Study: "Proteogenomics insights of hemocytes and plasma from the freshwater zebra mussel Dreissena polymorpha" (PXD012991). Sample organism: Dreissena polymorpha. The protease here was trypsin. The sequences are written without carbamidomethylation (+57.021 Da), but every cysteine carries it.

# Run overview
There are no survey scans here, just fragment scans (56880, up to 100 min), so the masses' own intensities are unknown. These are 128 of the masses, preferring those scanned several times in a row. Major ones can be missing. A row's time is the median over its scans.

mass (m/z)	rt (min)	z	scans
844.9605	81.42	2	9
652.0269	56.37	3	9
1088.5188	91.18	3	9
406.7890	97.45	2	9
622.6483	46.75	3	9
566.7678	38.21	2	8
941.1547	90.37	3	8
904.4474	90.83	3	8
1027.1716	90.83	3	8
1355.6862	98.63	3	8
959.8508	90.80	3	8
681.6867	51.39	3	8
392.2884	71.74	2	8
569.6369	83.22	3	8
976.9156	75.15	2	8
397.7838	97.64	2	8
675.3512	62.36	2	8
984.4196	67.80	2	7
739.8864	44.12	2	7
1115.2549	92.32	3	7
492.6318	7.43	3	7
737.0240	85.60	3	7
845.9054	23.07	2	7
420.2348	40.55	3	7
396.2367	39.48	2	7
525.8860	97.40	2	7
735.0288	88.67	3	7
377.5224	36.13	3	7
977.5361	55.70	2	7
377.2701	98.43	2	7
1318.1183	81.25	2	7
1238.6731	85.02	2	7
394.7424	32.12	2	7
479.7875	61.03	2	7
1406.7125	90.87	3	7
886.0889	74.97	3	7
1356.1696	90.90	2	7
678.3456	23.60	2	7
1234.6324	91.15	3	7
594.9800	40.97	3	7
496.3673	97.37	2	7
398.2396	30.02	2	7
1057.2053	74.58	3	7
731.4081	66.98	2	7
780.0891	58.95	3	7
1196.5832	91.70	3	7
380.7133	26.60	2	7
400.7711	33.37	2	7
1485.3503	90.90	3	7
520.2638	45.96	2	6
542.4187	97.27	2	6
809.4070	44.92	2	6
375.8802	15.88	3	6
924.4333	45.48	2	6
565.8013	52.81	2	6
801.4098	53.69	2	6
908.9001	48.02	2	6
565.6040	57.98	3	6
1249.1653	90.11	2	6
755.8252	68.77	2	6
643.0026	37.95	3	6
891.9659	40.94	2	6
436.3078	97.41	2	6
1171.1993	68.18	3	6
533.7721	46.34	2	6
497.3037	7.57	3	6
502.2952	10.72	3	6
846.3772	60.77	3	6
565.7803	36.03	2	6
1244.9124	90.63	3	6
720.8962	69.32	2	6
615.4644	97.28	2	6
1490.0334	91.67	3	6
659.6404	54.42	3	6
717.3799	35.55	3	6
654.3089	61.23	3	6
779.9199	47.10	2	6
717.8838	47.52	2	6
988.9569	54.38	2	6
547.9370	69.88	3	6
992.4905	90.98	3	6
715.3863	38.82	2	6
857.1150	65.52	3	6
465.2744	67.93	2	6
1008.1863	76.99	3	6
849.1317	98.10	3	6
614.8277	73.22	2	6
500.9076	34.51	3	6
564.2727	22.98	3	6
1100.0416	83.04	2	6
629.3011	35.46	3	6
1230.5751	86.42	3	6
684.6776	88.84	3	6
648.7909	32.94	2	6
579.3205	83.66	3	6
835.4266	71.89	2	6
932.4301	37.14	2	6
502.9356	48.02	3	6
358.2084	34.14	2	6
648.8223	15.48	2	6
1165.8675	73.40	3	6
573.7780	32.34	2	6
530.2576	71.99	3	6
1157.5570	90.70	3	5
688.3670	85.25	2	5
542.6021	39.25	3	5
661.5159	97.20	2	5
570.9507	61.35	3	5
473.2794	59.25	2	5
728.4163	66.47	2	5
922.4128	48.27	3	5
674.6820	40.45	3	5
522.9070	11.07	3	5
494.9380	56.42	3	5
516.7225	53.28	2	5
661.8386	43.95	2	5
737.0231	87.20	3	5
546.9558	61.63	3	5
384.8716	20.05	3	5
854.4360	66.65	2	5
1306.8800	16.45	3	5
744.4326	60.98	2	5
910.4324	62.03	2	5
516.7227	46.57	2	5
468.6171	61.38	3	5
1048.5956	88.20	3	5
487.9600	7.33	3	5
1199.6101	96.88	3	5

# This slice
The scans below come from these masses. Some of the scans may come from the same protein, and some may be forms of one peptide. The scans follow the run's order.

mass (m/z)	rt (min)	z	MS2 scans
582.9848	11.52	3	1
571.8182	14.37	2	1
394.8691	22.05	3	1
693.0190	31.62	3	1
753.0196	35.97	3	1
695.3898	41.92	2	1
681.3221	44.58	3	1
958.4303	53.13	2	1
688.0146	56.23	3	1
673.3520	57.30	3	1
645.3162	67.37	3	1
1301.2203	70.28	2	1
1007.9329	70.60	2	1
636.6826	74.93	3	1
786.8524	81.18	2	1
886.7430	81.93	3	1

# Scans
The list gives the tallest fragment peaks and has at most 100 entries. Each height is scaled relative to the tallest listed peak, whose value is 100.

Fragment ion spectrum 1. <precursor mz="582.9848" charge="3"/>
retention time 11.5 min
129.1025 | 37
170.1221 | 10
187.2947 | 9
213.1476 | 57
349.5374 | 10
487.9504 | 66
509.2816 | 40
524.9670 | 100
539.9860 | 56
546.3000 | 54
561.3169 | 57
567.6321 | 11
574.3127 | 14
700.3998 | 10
Best candidate: no reliable match

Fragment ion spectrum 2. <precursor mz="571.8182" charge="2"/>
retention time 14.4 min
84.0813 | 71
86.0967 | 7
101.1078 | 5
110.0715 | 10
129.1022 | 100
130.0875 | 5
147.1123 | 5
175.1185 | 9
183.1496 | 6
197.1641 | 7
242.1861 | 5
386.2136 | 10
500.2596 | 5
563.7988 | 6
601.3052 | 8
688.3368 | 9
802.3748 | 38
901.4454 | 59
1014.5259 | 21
Best candidate: KLVNSTNPGGR [near certain]
Protein: Upf1 domain-containing protein (DPMN_112561, A0A9D4KFW3)
Fragment matches: y1 +R 175.1185, y4 +PGG 386.2136, y5 +N 500.2596, y6 +T 601.3052, y7 +S 688.3368, y8 +N 802.3748, y9 +V 901.4454, y10 +L 1014.5259, b2 +KL 242.1861, a1 101.1078, imm(K-NH3) 84.0813, imm(L/I) 86.0967

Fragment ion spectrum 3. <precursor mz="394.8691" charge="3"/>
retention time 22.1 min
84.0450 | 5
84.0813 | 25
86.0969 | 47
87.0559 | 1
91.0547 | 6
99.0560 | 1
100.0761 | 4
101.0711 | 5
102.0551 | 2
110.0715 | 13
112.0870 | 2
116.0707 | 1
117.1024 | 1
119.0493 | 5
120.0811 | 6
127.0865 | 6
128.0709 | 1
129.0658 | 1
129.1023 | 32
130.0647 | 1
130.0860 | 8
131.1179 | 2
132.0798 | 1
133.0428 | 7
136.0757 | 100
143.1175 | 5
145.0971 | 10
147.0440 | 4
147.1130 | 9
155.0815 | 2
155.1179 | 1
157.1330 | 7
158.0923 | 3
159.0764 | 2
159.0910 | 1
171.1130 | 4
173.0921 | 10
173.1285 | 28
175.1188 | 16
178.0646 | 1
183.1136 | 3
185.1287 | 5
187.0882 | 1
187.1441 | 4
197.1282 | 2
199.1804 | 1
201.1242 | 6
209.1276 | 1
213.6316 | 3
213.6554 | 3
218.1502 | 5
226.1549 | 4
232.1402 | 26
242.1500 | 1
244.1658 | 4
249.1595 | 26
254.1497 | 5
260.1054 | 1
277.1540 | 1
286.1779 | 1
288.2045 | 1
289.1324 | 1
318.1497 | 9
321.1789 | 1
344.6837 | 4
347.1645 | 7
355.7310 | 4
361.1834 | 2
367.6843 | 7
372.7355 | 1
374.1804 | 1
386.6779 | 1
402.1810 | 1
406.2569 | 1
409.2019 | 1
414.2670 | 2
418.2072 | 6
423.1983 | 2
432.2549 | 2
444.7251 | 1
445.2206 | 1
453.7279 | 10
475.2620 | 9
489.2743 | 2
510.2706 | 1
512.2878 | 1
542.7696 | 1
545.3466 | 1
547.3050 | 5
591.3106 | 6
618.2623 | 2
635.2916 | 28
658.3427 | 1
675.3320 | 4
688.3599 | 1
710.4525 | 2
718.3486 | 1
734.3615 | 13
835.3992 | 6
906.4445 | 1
Best candidate: YLATVCKDGR [near certain]
Protein: Coronin (DPMN_056137, A0A9D4CSN0)
Fragment matches: y1 +R 175.1188, y2 +G 232.1402, y3 +D 347.1645, y4 +K 475.2620, y5 +C 635.2916, y5++ 318.1497, y6 +V 734.3615, y6++ 367.6843, y7++ +T 418.2072, y8 +A 906.4445, y8++ 453.7279, y9++ +L 510.2706, b2 +YL 277.1540, y1-NH3 158.0923, y5-NH3 618.2623, y7-H2O++ 409.2019, y8-H2O++ 444.7251, a2 249.1595, int AT-CO 145.0971, int AT-H2O 155.0815, int LA-CO 157.1330, int AT 173.0921, int TV-CO 173.1285, int TV-H2O 183.1136, int LA 185.1287, int TV 201.1242, int VC 260.1054, int LAT 286.1779, int CK 289.1324, imm(K-NH3) 84.0813, imm(L/I) 86.0969, imm(R-NH3) 112.0870, imm(C(cam)) 133.0428, imm(Y) 136.0757

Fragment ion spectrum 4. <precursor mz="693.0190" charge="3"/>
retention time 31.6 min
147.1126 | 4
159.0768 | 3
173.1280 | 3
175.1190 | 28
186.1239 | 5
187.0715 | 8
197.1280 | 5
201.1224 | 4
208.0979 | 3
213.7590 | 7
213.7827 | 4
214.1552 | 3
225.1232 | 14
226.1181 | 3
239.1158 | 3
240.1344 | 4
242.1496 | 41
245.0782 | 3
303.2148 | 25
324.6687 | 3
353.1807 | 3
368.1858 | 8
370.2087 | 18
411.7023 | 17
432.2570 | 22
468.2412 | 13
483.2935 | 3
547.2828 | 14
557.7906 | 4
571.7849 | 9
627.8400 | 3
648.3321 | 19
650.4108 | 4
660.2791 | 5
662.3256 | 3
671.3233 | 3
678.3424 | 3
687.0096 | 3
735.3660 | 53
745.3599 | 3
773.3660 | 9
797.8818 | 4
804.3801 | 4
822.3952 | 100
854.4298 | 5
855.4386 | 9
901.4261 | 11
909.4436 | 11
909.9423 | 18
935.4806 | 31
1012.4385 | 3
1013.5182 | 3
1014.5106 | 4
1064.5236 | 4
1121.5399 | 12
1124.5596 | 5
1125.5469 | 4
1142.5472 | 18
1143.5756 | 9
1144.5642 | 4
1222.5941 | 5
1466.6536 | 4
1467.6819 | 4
Best candidate: LQQLKDETGELSSTDEKR [near certain]
Protein: Upf1 domain-containing protein (DPMN_112561, A0A9D4KFW3)
Fragment matches: y1 +R 175.1190, y2 +K 303.2148, y3 +E 432.2570, y4 +D 547.2828, y5 +T 648.3321, y5++ 324.6687, y6 +S 735.3660, y6++ 368.1858, y7 +S 822.3952, y7++ 411.7023, y8 +L 935.4806, y8++ 468.2412, y9 +E 1064.5236, y10 +G 1121.5399, y11 +T 1222.5941, y13 +DE 1466.6536, y14++ +K 797.8818, y15++ +L 854.4298, b2 +LQ 242.1496, b3 +Q 370.2087, b4 +L 483.2935, b9 1013.5182, b10++ +E 571.7849, y7-H2O 804.3801, y16-H2O++ 909.4436, y16-NH3++ 909.9423, b2-NH3 225.1232, b3-NH3 353.1807, b10-H2O 1124.5596, b10-NH3 1125.5469, a2 214.1552, precursor-H2O+++ 687.0096, int TG 159.0768, int LS-CO 173.1280, int GE 187.0715, int LS 201.1224, int DE 245.0782

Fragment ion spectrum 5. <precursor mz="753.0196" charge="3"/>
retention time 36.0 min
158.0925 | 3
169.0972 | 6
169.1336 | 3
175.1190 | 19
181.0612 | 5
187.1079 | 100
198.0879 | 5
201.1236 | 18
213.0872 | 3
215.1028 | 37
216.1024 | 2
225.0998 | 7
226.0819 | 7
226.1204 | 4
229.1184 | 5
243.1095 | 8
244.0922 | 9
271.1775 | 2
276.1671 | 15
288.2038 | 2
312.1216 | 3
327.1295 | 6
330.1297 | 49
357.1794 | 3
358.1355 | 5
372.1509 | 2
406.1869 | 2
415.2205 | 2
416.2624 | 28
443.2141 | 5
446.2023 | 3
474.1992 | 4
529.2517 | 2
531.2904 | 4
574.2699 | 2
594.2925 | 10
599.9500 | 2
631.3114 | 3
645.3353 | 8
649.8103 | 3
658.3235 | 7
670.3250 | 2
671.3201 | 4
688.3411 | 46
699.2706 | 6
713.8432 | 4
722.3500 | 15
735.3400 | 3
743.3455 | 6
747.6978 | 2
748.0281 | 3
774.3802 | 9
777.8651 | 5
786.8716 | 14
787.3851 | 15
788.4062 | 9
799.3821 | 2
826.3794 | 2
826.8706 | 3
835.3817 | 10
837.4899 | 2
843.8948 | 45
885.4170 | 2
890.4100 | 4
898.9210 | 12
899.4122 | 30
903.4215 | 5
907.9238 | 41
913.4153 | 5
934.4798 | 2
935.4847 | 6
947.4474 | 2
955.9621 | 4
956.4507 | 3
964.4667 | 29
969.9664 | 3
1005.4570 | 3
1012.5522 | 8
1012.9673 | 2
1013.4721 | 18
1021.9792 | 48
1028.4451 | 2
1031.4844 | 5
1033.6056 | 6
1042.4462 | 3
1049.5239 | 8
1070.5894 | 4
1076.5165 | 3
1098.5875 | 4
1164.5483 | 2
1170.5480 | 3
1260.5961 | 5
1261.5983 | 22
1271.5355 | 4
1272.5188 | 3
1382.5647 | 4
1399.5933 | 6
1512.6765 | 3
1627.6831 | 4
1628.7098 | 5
Best candidate: DVDLQNEQQRQEENDQLR [near certain]
Protein: SH3 domain-containing protein (DPMN_194384, A0A9D3XYY4)
Fragment matches: y1 +R 175.1190, y2 +L 288.2038, y3 +Q 416.2624, y4 +D 531.2904, y5 +N 645.3353, y6 +E 774.3802, y7 +E 903.4215, y8 +Q 1031.4844, y9++ +R 594.2925, y10++ +Q 658.3235, y11++ +Q 722.3500, y12++ +E 786.8716, y13++ +N 843.8948, y14++ +Q 907.9238, y15++ +L 964.4667, y16++ +D 1021.9792, b2 +DV 215.1028, b3 +D 330.1297, b4 +L 443.2141, y1-NH3 158.0925, y2-NH3 271.1775, y7-H2O 885.4170, y8-H2O 1013.4721, y9-NH3 1170.5480, y10-NH3++ 649.8103, y11-NH3++ 713.8432, y12-H2O++ 777.8651, y13-NH3++ 835.3817, y14-H2O++ 898.9210, y14-NH3++ 899.4122, y15-NH3++ 955.9621, y16-H2O++ 1012.9673, b3-H2O 312.1216, a2 187.1079, a4 415.2205, int DL-CO 201.1236, int NE-H2O 226.0819, int DL 229.1184, int QN 243.1095, int NE 244.0922, int DLQ 357.1794, int NDQ 358.1355, int QNE 372.1509

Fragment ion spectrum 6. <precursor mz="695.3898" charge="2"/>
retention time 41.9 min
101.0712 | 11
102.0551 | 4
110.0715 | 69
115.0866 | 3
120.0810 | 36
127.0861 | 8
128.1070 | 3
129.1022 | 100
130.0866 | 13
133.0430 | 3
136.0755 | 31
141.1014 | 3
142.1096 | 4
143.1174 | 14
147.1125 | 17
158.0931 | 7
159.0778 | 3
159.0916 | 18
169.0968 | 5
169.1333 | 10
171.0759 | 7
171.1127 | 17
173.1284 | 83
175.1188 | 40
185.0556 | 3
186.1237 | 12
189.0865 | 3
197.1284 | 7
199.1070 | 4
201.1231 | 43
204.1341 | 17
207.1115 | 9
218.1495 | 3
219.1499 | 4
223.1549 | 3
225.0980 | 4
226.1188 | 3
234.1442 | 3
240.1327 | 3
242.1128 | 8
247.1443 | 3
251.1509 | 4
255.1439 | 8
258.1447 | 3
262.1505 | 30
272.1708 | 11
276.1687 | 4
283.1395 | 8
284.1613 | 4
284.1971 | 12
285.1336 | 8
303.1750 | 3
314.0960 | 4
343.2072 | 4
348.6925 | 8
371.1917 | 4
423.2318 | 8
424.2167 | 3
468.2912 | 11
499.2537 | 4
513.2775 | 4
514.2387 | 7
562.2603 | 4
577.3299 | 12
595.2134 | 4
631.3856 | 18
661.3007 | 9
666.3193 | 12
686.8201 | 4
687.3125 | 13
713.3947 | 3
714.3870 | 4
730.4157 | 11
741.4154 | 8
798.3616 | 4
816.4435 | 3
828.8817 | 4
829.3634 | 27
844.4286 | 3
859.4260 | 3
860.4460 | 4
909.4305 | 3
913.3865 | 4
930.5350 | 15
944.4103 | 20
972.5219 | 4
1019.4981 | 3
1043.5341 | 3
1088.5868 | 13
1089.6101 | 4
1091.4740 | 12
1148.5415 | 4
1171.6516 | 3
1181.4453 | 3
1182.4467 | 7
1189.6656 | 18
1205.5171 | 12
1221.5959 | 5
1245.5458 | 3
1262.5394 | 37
Best candidate: TVTSATVVYHLAK [near certain]
Protein: Upf1 domain-containing protein (DPMN_112561, A0A9D4KFW3)
Fragment matches: y1 +K 147.1125, y2 +A 218.1495, y4 +HL 468.2912, y6 +VY 730.4157, y8 +TV 930.5350, y11 +TSA 1189.6656, b2 +TV 201.1231, y1-H2O 129.1022, y1-NH3 130.0866, y6-NH3 713.3947, y11-H2O 1171.6516, b3-H2O 284.1613, b4-H2O 371.1917, b8-H2O 741.4154, a2 173.1284, int VYHL 513.2775, imm(H) 110.0715, imm(Y) 136.0755
Probable co-eluting peptide: KGNFDYNEFTR (2+), giving y1 175.1188, b2 186.1237, y2 276.1687, y3 423.2318, b5 562.2603, y5 666.3193, y7 944.4103, y8 1091.4740, y9 1205.5171, y10 1262.5394

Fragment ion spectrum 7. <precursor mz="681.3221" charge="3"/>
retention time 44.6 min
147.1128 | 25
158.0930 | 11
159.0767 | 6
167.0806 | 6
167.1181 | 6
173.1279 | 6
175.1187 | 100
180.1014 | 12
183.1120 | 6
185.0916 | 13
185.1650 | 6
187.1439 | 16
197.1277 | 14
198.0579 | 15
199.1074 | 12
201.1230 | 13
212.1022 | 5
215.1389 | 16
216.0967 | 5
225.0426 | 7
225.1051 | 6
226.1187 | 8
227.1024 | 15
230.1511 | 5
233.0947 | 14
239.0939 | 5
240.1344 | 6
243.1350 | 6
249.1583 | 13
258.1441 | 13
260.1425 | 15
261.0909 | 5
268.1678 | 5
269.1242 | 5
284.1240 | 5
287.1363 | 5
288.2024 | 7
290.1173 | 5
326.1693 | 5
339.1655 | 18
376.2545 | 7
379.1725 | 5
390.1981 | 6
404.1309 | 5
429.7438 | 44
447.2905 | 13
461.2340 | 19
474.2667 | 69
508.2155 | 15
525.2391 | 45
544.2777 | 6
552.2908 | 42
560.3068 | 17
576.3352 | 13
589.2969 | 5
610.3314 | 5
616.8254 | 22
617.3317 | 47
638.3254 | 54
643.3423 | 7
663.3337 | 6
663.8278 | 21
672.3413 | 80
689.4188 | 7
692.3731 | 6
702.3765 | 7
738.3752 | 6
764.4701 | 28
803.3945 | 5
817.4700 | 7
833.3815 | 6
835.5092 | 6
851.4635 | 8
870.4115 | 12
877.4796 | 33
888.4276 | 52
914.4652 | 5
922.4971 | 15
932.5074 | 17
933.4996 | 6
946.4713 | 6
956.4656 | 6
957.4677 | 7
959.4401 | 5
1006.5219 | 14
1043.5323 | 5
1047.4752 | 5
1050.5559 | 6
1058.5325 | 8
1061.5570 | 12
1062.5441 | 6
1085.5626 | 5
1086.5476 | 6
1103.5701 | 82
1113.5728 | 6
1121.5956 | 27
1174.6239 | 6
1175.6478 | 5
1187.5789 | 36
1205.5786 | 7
Best candidate: SAMM(+15.99)EGSGTLEDQLEATKK [very likely]
Protein: SH3 domain-containing protein (DPMN_194384, A0A9D3XYY4)
Fragment matches: y1 +K 147.1128, y3 +TK 376.2545, y4 +A 447.2905, y5 +E 576.3352, y6 +L 689.4188, y7 +Q 817.4700, y8 +D 932.5074, y9 +E 1061.5570, y10 +L 1174.6239, y15++ 803.3945, b2 +SA 159.0767, b3 +M 290.1173, y9-H2O 1043.5323
Probable co-eluting peptide: KMPEGFLVANEK (2+), giving b2 260.1425, y3 390.1981, y4 461.2340, y5 560.3068, y8 877.4796, y9 1006.5219, y10 1103.5701

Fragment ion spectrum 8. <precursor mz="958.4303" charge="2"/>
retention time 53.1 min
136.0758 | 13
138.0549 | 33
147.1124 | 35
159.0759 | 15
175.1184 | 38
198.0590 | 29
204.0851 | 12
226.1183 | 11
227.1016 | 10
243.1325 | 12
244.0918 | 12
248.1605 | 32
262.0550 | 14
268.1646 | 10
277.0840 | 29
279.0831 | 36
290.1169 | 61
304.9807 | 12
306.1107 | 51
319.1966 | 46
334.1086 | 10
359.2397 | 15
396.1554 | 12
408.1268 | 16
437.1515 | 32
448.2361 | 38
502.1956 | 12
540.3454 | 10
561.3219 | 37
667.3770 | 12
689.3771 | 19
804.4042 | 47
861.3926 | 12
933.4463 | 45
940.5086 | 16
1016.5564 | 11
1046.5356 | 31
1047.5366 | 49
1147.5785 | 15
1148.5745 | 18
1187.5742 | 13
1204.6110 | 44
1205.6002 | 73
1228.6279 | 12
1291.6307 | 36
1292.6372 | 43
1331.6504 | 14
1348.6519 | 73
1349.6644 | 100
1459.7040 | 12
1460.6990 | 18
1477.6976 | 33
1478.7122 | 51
Best candidate: SAM(+15.99)MEGSGTLEDQLEATK selected as M+2 [toss-up] or SAMM(+15.99)EGSGTLEDQLEATK selected as M+2 [toss-up]
Protein: SH3 domain-containing protein (DPMN_194384, A0A9D3XYY4)
Fragment matches for the leading candidate: y1 +K 147.1124, y2 +T 248.1605, y3 +A 319.1966, y4 +E 448.2361, y5 +L 561.3219, y6 +Q 689.3771, y7 +D 804.4042, y8 +E 933.4463, y9 +L 1046.5356, y10 +T 1147.5785, y11 +G 1204.6110, y12 +S 1291.6307, y13 +G 1348.6519, y14 +E 1477.6976, b2 +SA 159.0759, b3 +M(+15.99) 306.1107, b4 +M 437.1515, y11-NH3 1187.5742, b5-CH4SO 502.1956, int LE 243.1325, int DQ 244.0918, int M(+15.99)M 279.0831, int M(+15.99)ME 408.1268, y9 M+1 1047.5366, y10 M+1 1148.5745, y12 M+1 1292.6372, y13 M+1 1349.6644, y14 M+1 1478.7122

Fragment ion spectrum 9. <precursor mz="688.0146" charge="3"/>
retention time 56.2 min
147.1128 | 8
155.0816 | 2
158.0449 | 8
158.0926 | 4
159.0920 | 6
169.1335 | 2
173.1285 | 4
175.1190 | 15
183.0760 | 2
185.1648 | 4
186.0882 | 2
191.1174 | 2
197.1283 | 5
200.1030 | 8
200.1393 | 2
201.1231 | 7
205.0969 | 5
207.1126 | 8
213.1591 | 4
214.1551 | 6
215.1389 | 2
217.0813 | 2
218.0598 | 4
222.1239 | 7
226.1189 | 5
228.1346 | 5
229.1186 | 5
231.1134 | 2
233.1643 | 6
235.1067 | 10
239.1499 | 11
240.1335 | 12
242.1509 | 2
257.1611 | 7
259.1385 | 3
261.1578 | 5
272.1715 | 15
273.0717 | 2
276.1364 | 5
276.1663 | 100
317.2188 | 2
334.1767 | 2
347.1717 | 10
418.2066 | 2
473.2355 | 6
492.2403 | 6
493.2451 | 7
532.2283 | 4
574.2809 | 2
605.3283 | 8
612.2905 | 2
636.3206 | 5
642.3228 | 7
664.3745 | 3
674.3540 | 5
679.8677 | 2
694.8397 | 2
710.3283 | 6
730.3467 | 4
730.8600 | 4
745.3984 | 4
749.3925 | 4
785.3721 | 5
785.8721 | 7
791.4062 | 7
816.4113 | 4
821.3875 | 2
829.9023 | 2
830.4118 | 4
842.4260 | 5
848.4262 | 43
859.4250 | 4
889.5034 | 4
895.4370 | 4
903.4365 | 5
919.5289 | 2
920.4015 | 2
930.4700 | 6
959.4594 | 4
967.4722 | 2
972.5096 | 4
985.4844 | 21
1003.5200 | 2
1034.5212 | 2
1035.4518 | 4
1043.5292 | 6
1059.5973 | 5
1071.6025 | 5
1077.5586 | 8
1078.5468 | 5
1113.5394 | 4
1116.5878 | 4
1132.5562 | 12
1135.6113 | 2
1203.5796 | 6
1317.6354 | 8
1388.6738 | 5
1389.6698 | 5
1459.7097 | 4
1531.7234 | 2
Best candidate: KQFAQAANAFHGWLTDTR [near certain]
Protein: SH3 domain-containing protein (DPMN_194384, A0A9D3XYY4)
Fragment matches: y1 +R 175.1190, y2 +T 276.1663, y4 +TD 492.2403, y5 +L 605.3283, y6 +W 791.4062, y7 +G 848.4262, y8 +H 985.4844, y8++ 493.2451, y9 +F 1132.5562, y10 +A 1203.5796, y11 +N 1317.6354, y12 +A 1388.6738, y12++ 694.8397, y13 +A 1459.7097, y13++ 730.3467, y15++ +AQ 829.9023, y16++ +F 903.4365, y17++ +Q 967.4722, b2 +KQ 257.1611, b6 674.3540, b7 +A 745.3984, b9 +NA 930.4700, b10 +F 1077.5586, b12++ +HG 636.3206, y1-NH3 158.0926, y2-NH3 259.1385, y7-H2O 830.4118, y14-H2O++ 785.3721, y14-NH3++ 785.8721, y15-NH3++ 821.3875, b2-H2O 239.1499, b2-NH3 240.1335, b8-NH3 842.4260, int AN 186.0882, int LT-H2O 197.1283, int AQ 200.1030, int LT 215.1389, int TD 217.0813, int QF 276.1364, int QFA 347.1717, int FAQA 418.2066, imm(W) 159.0920, y12 M+1 1389.6698

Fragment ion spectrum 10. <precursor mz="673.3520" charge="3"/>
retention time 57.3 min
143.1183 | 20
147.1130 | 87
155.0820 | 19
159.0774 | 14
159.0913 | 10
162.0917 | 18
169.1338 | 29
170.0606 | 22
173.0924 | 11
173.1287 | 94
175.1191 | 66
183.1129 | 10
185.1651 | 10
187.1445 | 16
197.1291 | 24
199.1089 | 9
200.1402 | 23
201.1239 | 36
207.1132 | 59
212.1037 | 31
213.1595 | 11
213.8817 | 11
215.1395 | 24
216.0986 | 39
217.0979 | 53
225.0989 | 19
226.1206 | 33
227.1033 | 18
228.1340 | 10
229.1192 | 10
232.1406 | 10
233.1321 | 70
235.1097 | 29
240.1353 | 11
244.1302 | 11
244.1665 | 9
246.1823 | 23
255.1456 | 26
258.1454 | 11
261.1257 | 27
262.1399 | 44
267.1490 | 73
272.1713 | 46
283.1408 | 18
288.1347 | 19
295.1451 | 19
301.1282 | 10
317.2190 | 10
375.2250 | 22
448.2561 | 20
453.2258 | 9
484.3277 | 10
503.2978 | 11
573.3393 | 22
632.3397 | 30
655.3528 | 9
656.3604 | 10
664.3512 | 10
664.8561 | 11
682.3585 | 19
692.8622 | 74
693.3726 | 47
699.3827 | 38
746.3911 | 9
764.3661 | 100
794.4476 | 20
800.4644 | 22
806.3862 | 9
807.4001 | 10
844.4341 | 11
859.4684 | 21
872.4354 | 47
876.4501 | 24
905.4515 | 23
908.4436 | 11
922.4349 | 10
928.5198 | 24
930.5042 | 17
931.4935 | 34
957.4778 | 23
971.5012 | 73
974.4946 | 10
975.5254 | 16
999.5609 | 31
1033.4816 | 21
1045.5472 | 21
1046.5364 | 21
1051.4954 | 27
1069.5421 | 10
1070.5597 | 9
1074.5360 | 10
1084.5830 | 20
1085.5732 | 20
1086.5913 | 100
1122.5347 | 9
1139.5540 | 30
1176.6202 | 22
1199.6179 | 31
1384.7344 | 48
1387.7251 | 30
Best candidate: FSATNLPELNHSQVYAVK [very likely]
Protein: Upf1 domain-containing protein (DPMN_112561, A0A9D4KFW3)
Fragment matches: y1 +K 147.1130, y2 +V 246.1823, y3 +A 317.2190, y7 794.4476, y8 +H 931.4935, y9 +N 1045.5472, y12 +PEL 1384.7344, y12++ 692.8622, b2 +FS 235.1097, b2-H2O 217.0979, b3-H2O 288.1347, b10-H2O 1069.5421, a2 207.1132

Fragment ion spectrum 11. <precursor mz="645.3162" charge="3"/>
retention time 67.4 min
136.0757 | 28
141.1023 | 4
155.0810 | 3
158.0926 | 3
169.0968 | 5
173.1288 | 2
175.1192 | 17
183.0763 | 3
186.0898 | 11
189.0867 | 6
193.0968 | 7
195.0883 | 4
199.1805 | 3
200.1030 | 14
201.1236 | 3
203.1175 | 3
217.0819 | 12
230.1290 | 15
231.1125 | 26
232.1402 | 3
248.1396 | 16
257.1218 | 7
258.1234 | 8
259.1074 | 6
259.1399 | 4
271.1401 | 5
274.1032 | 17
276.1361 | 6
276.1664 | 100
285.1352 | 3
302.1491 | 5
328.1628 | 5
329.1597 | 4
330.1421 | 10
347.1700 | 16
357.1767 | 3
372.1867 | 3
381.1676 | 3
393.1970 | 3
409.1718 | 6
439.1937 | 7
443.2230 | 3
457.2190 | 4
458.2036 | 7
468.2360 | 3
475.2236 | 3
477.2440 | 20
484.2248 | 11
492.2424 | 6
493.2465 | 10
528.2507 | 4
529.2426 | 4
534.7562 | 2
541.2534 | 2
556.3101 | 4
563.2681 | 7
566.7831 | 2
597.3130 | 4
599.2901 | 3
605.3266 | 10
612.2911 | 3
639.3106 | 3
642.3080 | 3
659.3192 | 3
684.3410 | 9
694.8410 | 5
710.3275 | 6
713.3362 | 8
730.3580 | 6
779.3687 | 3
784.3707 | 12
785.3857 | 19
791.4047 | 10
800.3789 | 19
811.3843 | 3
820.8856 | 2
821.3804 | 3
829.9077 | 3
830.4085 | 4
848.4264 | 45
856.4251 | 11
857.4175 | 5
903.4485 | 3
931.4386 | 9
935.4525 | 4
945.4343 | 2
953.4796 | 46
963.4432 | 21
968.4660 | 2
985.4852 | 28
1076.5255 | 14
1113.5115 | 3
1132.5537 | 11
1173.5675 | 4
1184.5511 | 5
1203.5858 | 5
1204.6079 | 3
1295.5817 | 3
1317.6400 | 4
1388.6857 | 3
Compared with scan 9, this peptide measures about 128.10 Da lighter. Shared peaks include scan 9's y9, y10, y11, y12, y12++, y13++, y15++ and y16++.
Best candidate: QFAQAANAFHGWLTDTR [near certain]
Protein: SH3 domain-containing protein (DPMN_194384, A0A9D3XYY4)
Fragment matches: y1 +R 175.1192, y2 +T 276.1664, y4 +TD 492.2424, y5 +L 605.3266, y6 +W 791.4047, y7 +G 848.4264, y8 +H 985.4852, y8++ 493.2465, y9 +F 1132.5537, y9++ 566.7831, y10 +A 1203.5858, y11 +N 1317.6400, y11++ 659.3192, y12 +A 1388.6857, y12++ 694.8410, y13++ +A 730.3580, y15++ +AQ 829.9077, y16++ +F 903.4485, b2 +QF 276.1361, b3 +A 347.1700, b4 +Q 475.2236, y1-NH3 158.0926, y2-NH3 259.1399, y7-H2O 830.4085, y8-NH3 968.4660, y14-H2O++ 785.3857, b2-H2O 258.1234, b2-NH3 259.1074, b3-H2O 329.1597, b3-NH3 330.1421, b4-H2O 457.2190, b4-NH3 458.2036, b5-H2O 528.2507, b5-NH3 529.2426, b6-H2O 599.2901, b7-H2O 713.3362, b8-H2O 784.3707, b9-H2O 931.4386, b10-H2O++ 534.7562, b11-H2O++ 563.2681, b15-H2O++ 820.8856, b15-NH3++ 821.3804, a2 248.1396, precursor-H2O+++ 639.3106, int TD-CO 189.0867, int HG 195.0883, int AQ 200.1030, int TD 217.0819, int AQA 271.1401, int FH 285.1352, int AANA 328.1628, int HGW 381.1676

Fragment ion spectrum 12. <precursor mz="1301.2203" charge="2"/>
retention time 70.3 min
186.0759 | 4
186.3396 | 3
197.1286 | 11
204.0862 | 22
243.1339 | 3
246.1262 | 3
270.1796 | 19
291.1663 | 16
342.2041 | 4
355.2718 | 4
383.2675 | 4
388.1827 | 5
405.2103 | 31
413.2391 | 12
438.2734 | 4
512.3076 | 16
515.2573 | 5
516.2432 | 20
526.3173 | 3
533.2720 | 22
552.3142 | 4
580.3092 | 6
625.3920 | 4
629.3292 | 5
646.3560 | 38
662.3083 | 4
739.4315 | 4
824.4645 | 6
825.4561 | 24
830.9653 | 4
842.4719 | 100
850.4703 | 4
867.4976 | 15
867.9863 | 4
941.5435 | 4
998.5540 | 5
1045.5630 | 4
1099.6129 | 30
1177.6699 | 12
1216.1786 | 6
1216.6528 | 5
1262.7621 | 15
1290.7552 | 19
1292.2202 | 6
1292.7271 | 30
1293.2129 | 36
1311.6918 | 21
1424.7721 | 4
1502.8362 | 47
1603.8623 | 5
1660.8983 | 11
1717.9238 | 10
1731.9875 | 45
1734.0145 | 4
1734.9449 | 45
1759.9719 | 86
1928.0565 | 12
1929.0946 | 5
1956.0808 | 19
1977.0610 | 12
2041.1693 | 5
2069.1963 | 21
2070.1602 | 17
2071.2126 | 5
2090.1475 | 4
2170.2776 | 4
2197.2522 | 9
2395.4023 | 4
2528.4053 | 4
Best candidate: VAVLELNQPGRLPDTGVPVLQNGSK [near certain]
Protein: Coronin (DPMN_056137, A0A9D4CSN0)
Fragment matches: y3 +GSK 291.1663, y4 +N 405.2103, y5 +Q 533.2720, y6 +L 646.3560, y8 +PV 842.4719, y9 +V 941.5435, y10 +G 998.5540, y11 +T 1099.6129, y13 +PD 1311.6918, y14 +L 1424.7721, y17 +PGR 1734.9449, y17++ 867.9863, y19 +NQ 1977.0610, y20 +L 2090.1475, y20++ 1045.5630, y23++ +VLE 1216.1786, b3 +VAV 270.1796, b4 +L 383.2675, b5 +E 512.3076, b6 +L 625.3920, b7 +N 739.4315, b8 +Q 867.4976, b11 +PGR 1177.6699, b12 +L 1290.7552, b14 +PD 1502.8362, b15 +T 1603.8623, b16 +G 1660.8983, b16++ 830.9653, b17 +V 1759.9719, b19 +PV 1956.0808, b20 +L 2069.1963, b21 +Q 2197.2522, y4-NH3 388.1827, y5-H2O 515.2573, y5-NH3 516.2432, y6-NH3 629.3292, y8-H2O 824.4645, y8-NH3 825.4561, y17-NH3 1717.9238, b8-NH3 850.4703, a4 355.2718, a12 1262.7621, a17 1731.9875, precursor-H2O++ 1292.2202, precursor-NH3++ 1292.7271, int VP 197.1286, int LE 243.1339, int VLE 342.2041, int AVLE 413.2391, int PVLQ 438.2734, int PVLQN 552.3142

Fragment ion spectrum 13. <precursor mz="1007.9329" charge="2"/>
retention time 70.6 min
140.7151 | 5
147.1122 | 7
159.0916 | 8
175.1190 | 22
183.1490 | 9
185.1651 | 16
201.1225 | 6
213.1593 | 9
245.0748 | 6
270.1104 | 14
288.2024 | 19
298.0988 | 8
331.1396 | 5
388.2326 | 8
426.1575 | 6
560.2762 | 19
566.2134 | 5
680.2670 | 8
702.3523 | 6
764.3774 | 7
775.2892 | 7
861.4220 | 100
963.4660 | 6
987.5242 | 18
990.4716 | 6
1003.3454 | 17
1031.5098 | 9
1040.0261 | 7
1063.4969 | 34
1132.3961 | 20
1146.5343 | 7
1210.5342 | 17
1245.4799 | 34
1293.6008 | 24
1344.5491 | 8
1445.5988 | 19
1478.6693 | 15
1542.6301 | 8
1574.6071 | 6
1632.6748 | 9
Best candidate: DGPLGETVLECYNCACR selected as M+1 [near certain]
Protein: Upf1 domain-containing protein (DPMN_112561, A0A9D4KFW3)
Fragment matches: y1 +R 175.1190, y4 +CAC 566.2134, y5 +N 680.2670, y7 +CY 1003.3454, y8 +E 1132.3961, y9 +L 1245.4799, y10 +V 1344.5491, y11 +T 1445.5988, b3 +DGP 270.1104

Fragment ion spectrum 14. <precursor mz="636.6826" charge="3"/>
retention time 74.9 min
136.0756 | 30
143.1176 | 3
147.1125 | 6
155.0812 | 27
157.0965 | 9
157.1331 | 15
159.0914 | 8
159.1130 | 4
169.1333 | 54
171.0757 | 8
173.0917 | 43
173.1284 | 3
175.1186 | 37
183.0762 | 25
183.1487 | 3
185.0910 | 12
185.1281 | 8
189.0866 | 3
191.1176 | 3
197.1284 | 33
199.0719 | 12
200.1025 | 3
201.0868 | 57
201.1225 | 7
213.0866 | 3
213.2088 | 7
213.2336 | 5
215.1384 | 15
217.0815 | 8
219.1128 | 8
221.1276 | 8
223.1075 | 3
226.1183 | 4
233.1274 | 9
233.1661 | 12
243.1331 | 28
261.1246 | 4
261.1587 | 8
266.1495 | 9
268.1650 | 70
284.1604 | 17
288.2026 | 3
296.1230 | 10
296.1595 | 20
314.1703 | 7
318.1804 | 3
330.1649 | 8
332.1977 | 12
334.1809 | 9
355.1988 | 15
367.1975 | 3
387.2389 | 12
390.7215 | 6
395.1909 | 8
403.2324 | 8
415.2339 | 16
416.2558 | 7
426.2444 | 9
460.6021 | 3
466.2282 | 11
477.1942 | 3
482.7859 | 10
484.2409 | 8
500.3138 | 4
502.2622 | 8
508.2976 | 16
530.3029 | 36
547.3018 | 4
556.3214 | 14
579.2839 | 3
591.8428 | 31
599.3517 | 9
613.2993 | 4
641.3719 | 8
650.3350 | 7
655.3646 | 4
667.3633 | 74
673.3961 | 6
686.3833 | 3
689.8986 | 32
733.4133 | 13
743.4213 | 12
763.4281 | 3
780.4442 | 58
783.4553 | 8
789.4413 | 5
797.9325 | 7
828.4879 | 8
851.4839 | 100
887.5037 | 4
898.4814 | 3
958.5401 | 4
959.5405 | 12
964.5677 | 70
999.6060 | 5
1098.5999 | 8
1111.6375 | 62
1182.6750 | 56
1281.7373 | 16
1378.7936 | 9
Best candidate: EAIESPVAFLALHNQIR [near certain]
Protein: Upf1 domain-containing protein (DPMN_112561, A0A9D4KFW3)
Fragment matches: y1 +R 175.1186, y2 +I 288.2026, y3 +Q 416.2558, y4 +N 530.3029, y5 +H 667.3633, y5++ 334.1809, y6 +L 780.4442, y6++ 390.7215, y7 +A 851.4839, y7++ 426.2444, y8 +L 964.5677, y8++ 482.7859, y9 +F 1111.6375, y9++ 556.3214, y10 +A 1182.6750, y10++ 591.8428, y11 +V 1281.7373, y11++ 641.3719, y12 +P 1378.7936, y12++ 689.8986, y13++ +S 733.4133, y14++ +E 797.9325, b2 +EA 201.0868, b3 +I 314.1703, y5-NH3 650.3350, y6-NH3 763.4281, b2-H2O 183.0762, b3-H2O 296.1595, a2 173.0917, int SP-CO 157.0965, int AI-CO 157.1331, int PV-CO 169.1333, int SP 185.0910, int AI 185.1281, int ES-CO 189.0866, int AF-CO 191.1176, int PV 197.1284, int ES-H2O 199.0719, int IE-CO 215.1384, int ES 217.0815, int AF 219.1128, int FL-CO 233.1661, int IE 243.1331, int FL 261.1587, int SPV-H2O 266.1495, int PVA 268.1650, int SPV 284.1604, int VAF 318.1804, int IES 330.1649, int AFL 332.1977, int SPVA 355.1988, int AFLA 403.2324, int PVAF 415.2339, int PVAFLA 599.3517

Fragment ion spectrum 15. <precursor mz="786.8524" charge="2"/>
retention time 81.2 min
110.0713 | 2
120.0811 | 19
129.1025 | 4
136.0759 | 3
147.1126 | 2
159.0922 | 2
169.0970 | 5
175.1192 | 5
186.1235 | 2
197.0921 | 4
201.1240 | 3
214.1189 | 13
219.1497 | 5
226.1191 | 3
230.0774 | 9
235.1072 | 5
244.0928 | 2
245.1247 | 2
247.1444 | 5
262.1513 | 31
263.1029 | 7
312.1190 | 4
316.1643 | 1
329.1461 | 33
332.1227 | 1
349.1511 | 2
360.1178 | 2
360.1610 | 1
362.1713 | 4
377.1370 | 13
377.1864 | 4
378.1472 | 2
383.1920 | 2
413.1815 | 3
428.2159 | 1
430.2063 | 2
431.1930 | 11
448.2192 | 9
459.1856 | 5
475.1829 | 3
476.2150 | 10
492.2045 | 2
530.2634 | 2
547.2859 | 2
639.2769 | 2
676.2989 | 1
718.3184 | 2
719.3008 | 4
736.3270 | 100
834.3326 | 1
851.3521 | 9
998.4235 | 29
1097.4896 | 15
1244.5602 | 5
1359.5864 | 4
Best candidate: VNDFVFDPFDDSR [near certain]
Protein: Coronin (DPMN_056137, A0A9D4CSN0)
Fragment matches: y1 +R 175.1192, y2 +S 262.1513, y4 +DD 492.2045, y5 +F 639.2769, y6 +P 736.3270, y7 +D 851.3521, y8 +F 998.4235, y9 +V 1097.4896, y10 +F 1244.5602, y11 +D 1359.5864, b2 +VN 214.1189, b3 +D 329.1461, b4 +F 476.2150, y2-NH3 245.1247, y4-NH3 475.1829, y6-H2O 718.3184, y6-NH3 719.3008, y7-NH3 834.3326, b2-NH3 197.0921, b3-NH3 312.1190, b4-NH3 459.1856, a2 186.1235, a4 448.2192, int FV-CO 219.1497, int ND 230.0774, int DF-CO 235.1072, int FV 247.1444, int DF 263.1029, int DFV 362.1713, imm(F) 120.0811

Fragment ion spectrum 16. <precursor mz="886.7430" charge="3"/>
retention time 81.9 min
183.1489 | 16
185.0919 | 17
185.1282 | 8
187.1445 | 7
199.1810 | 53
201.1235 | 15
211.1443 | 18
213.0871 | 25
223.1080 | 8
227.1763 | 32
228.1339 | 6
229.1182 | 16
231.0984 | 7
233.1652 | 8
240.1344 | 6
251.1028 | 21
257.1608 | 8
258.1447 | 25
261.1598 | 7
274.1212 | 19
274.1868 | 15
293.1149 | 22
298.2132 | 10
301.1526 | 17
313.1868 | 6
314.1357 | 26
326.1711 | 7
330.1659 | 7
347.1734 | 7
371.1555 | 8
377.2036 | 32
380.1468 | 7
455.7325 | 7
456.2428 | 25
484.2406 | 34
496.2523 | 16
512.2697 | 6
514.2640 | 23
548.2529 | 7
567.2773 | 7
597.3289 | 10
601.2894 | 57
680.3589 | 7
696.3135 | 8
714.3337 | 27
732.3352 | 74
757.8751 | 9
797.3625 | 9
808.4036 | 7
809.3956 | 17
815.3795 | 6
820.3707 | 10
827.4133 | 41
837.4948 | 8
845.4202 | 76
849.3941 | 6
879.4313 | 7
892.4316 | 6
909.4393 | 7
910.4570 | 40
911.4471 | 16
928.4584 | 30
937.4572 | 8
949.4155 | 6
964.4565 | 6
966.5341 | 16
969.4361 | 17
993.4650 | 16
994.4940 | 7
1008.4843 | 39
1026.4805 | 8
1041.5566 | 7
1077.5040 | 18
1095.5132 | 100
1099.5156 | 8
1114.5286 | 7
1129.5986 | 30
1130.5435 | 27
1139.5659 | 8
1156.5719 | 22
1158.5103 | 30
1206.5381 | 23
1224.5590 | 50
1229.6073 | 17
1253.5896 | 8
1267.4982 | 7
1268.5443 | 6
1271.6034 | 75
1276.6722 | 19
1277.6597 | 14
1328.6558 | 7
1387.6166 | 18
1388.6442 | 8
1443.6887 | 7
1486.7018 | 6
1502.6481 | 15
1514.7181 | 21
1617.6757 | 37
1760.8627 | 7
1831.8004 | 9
Best candidate: IPDTGLTETLDDYESYLMSHTEK [very likely]
Protein: Coronin (DPMN_056137, A0A9D4CSN0)
Fragment matches: y3 +TEK 377.2036, y4 +H 514.2640, y5 +S 601.2894, y5++ 301.1526, y6 +M 732.3352, y7 +L 845.4202, y8 +Y 1008.4843, y9 +S 1095.5132, y10 +E 1224.5590, y11 +Y 1387.6166, y12 +D 1502.6481, y13 +D 1617.6757, y15 +TL 1831.8004, b2 +IP 211.1443, b3 +D 326.1711, b5 +TG 484.2406, b6 +L 597.3289, b8 +TE 827.4133, b9 +T 928.4584, b10 +L 1041.5566, b11 +D 1156.5719, b12 +D 1271.6034, y2-H2O 258.1447, y4-H2O 496.2523, y9-H2O 1077.5040, y10-H2O 1206.5381, y20-NH3++ 1158.5103, b7-H2O 680.3589, b8-H2O 809.3956, b9-H2O 910.4570, b12-H2O 1253.5896, a2 183.1489, a5 456.2428, int PD-CO 185.0919, int LD-CO 201.1235, int PD 213.0871, int SY-CO 223.1080, int LD 229.1182, int TE 231.0984, int SY 251.1028, int YE 293.1149, int PDT 314.1357, int TLD 330.1659, int PDTG 371.1555, int YES 380.1468
Probable co-eluting peptide: LIAANSSELFVADVVHNMTGTVDQK (3+), giving b2 227.1763, b3 298.2132, y9 993.4650, y12 1328.6558, y13 1443.6887, y14 1514.7181, y16 1760.8627

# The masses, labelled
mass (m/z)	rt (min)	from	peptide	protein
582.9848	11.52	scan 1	unlabelled	-
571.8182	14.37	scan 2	KLVNSTNPGGR	Upf1 domain-containing protein (A0A9D4KFW3)
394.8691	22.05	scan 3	YLATVCKDGR	Coronin (A0A9D4CSN0)
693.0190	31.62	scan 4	LQQLKDETGELSSTDEKR	Upf1 domain-containing protein (A0A9D4KFW3)
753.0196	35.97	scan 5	DVDLQNEQQRQEENDQLR	SH3 domain-containing protein (A0A9D3XYY4)
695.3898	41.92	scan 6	TVTSATVVYHLAK	Upf1 domain-containing protein (A0A9D4KFW3)
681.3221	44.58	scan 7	SAMM(+15.99)EGSGTLEDQLEATKK	SH3 domain-containing protein (A0A9D3XYY4)
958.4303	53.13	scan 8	SAM(+15.99)MEGSGTLEDQLEATK selected as M+2 (site uncertain)	SH3 domain-containing protein (A0A9D3XYY4)
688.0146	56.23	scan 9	KQFAQAANAFHGWLTDTR	SH3 domain-containing protein (A0A9D3XYY4)
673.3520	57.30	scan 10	FSATNLPELNHSQVYAVK	Upf1 domain-containing protein (A0A9D4KFW3)
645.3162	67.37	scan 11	QFAQAANAFHGWLTDTR	SH3 domain-containing protein (A0A9D3XYY4)
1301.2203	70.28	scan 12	VAVLELNQPGRLPDTGVPVLQNGSK	Coronin (A0A9D4CSN0)
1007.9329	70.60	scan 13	DGPLGETVLECYNCACR selected as M+1	Upf1 domain-containing protein (A0A9D4KFW3)
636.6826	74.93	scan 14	EAIESPVAFLALHNQIR	Upf1 domain-containing protein (A0A9D4KFW3)
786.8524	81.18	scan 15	VNDFVFDPFDDSR	Coronin (A0A9D4CSN0)
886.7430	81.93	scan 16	IPDTGLTETLDDYESYLMSHTEK	Coronin (A0A9D4CSN0)

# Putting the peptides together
- Scans 2, 4, 6, 10, 13 and 14: 6 peptides of Upf1 domain-containing protein (DPMN_112561, A0A9D4KFW3). These scans cover residues 154-170, 444-461, 480-492, 531-547, 558-575 and 899-909 of its 1108 residues.
- Scans 3, 12, 15 and 16: 4 peptides of Coronin (DPMN_056137, A0A9D4CSN0). These scans cover residues 55-92, 107-129 and 184-193 of its 425 residues.
- Scans 5, 7, 8, 9 and 11: 5 peptides of SH3 domain-containing protein (DPMN_194384, A0A9D3XYY4). These scans cover residues 1841-1895 of its 1925 residues.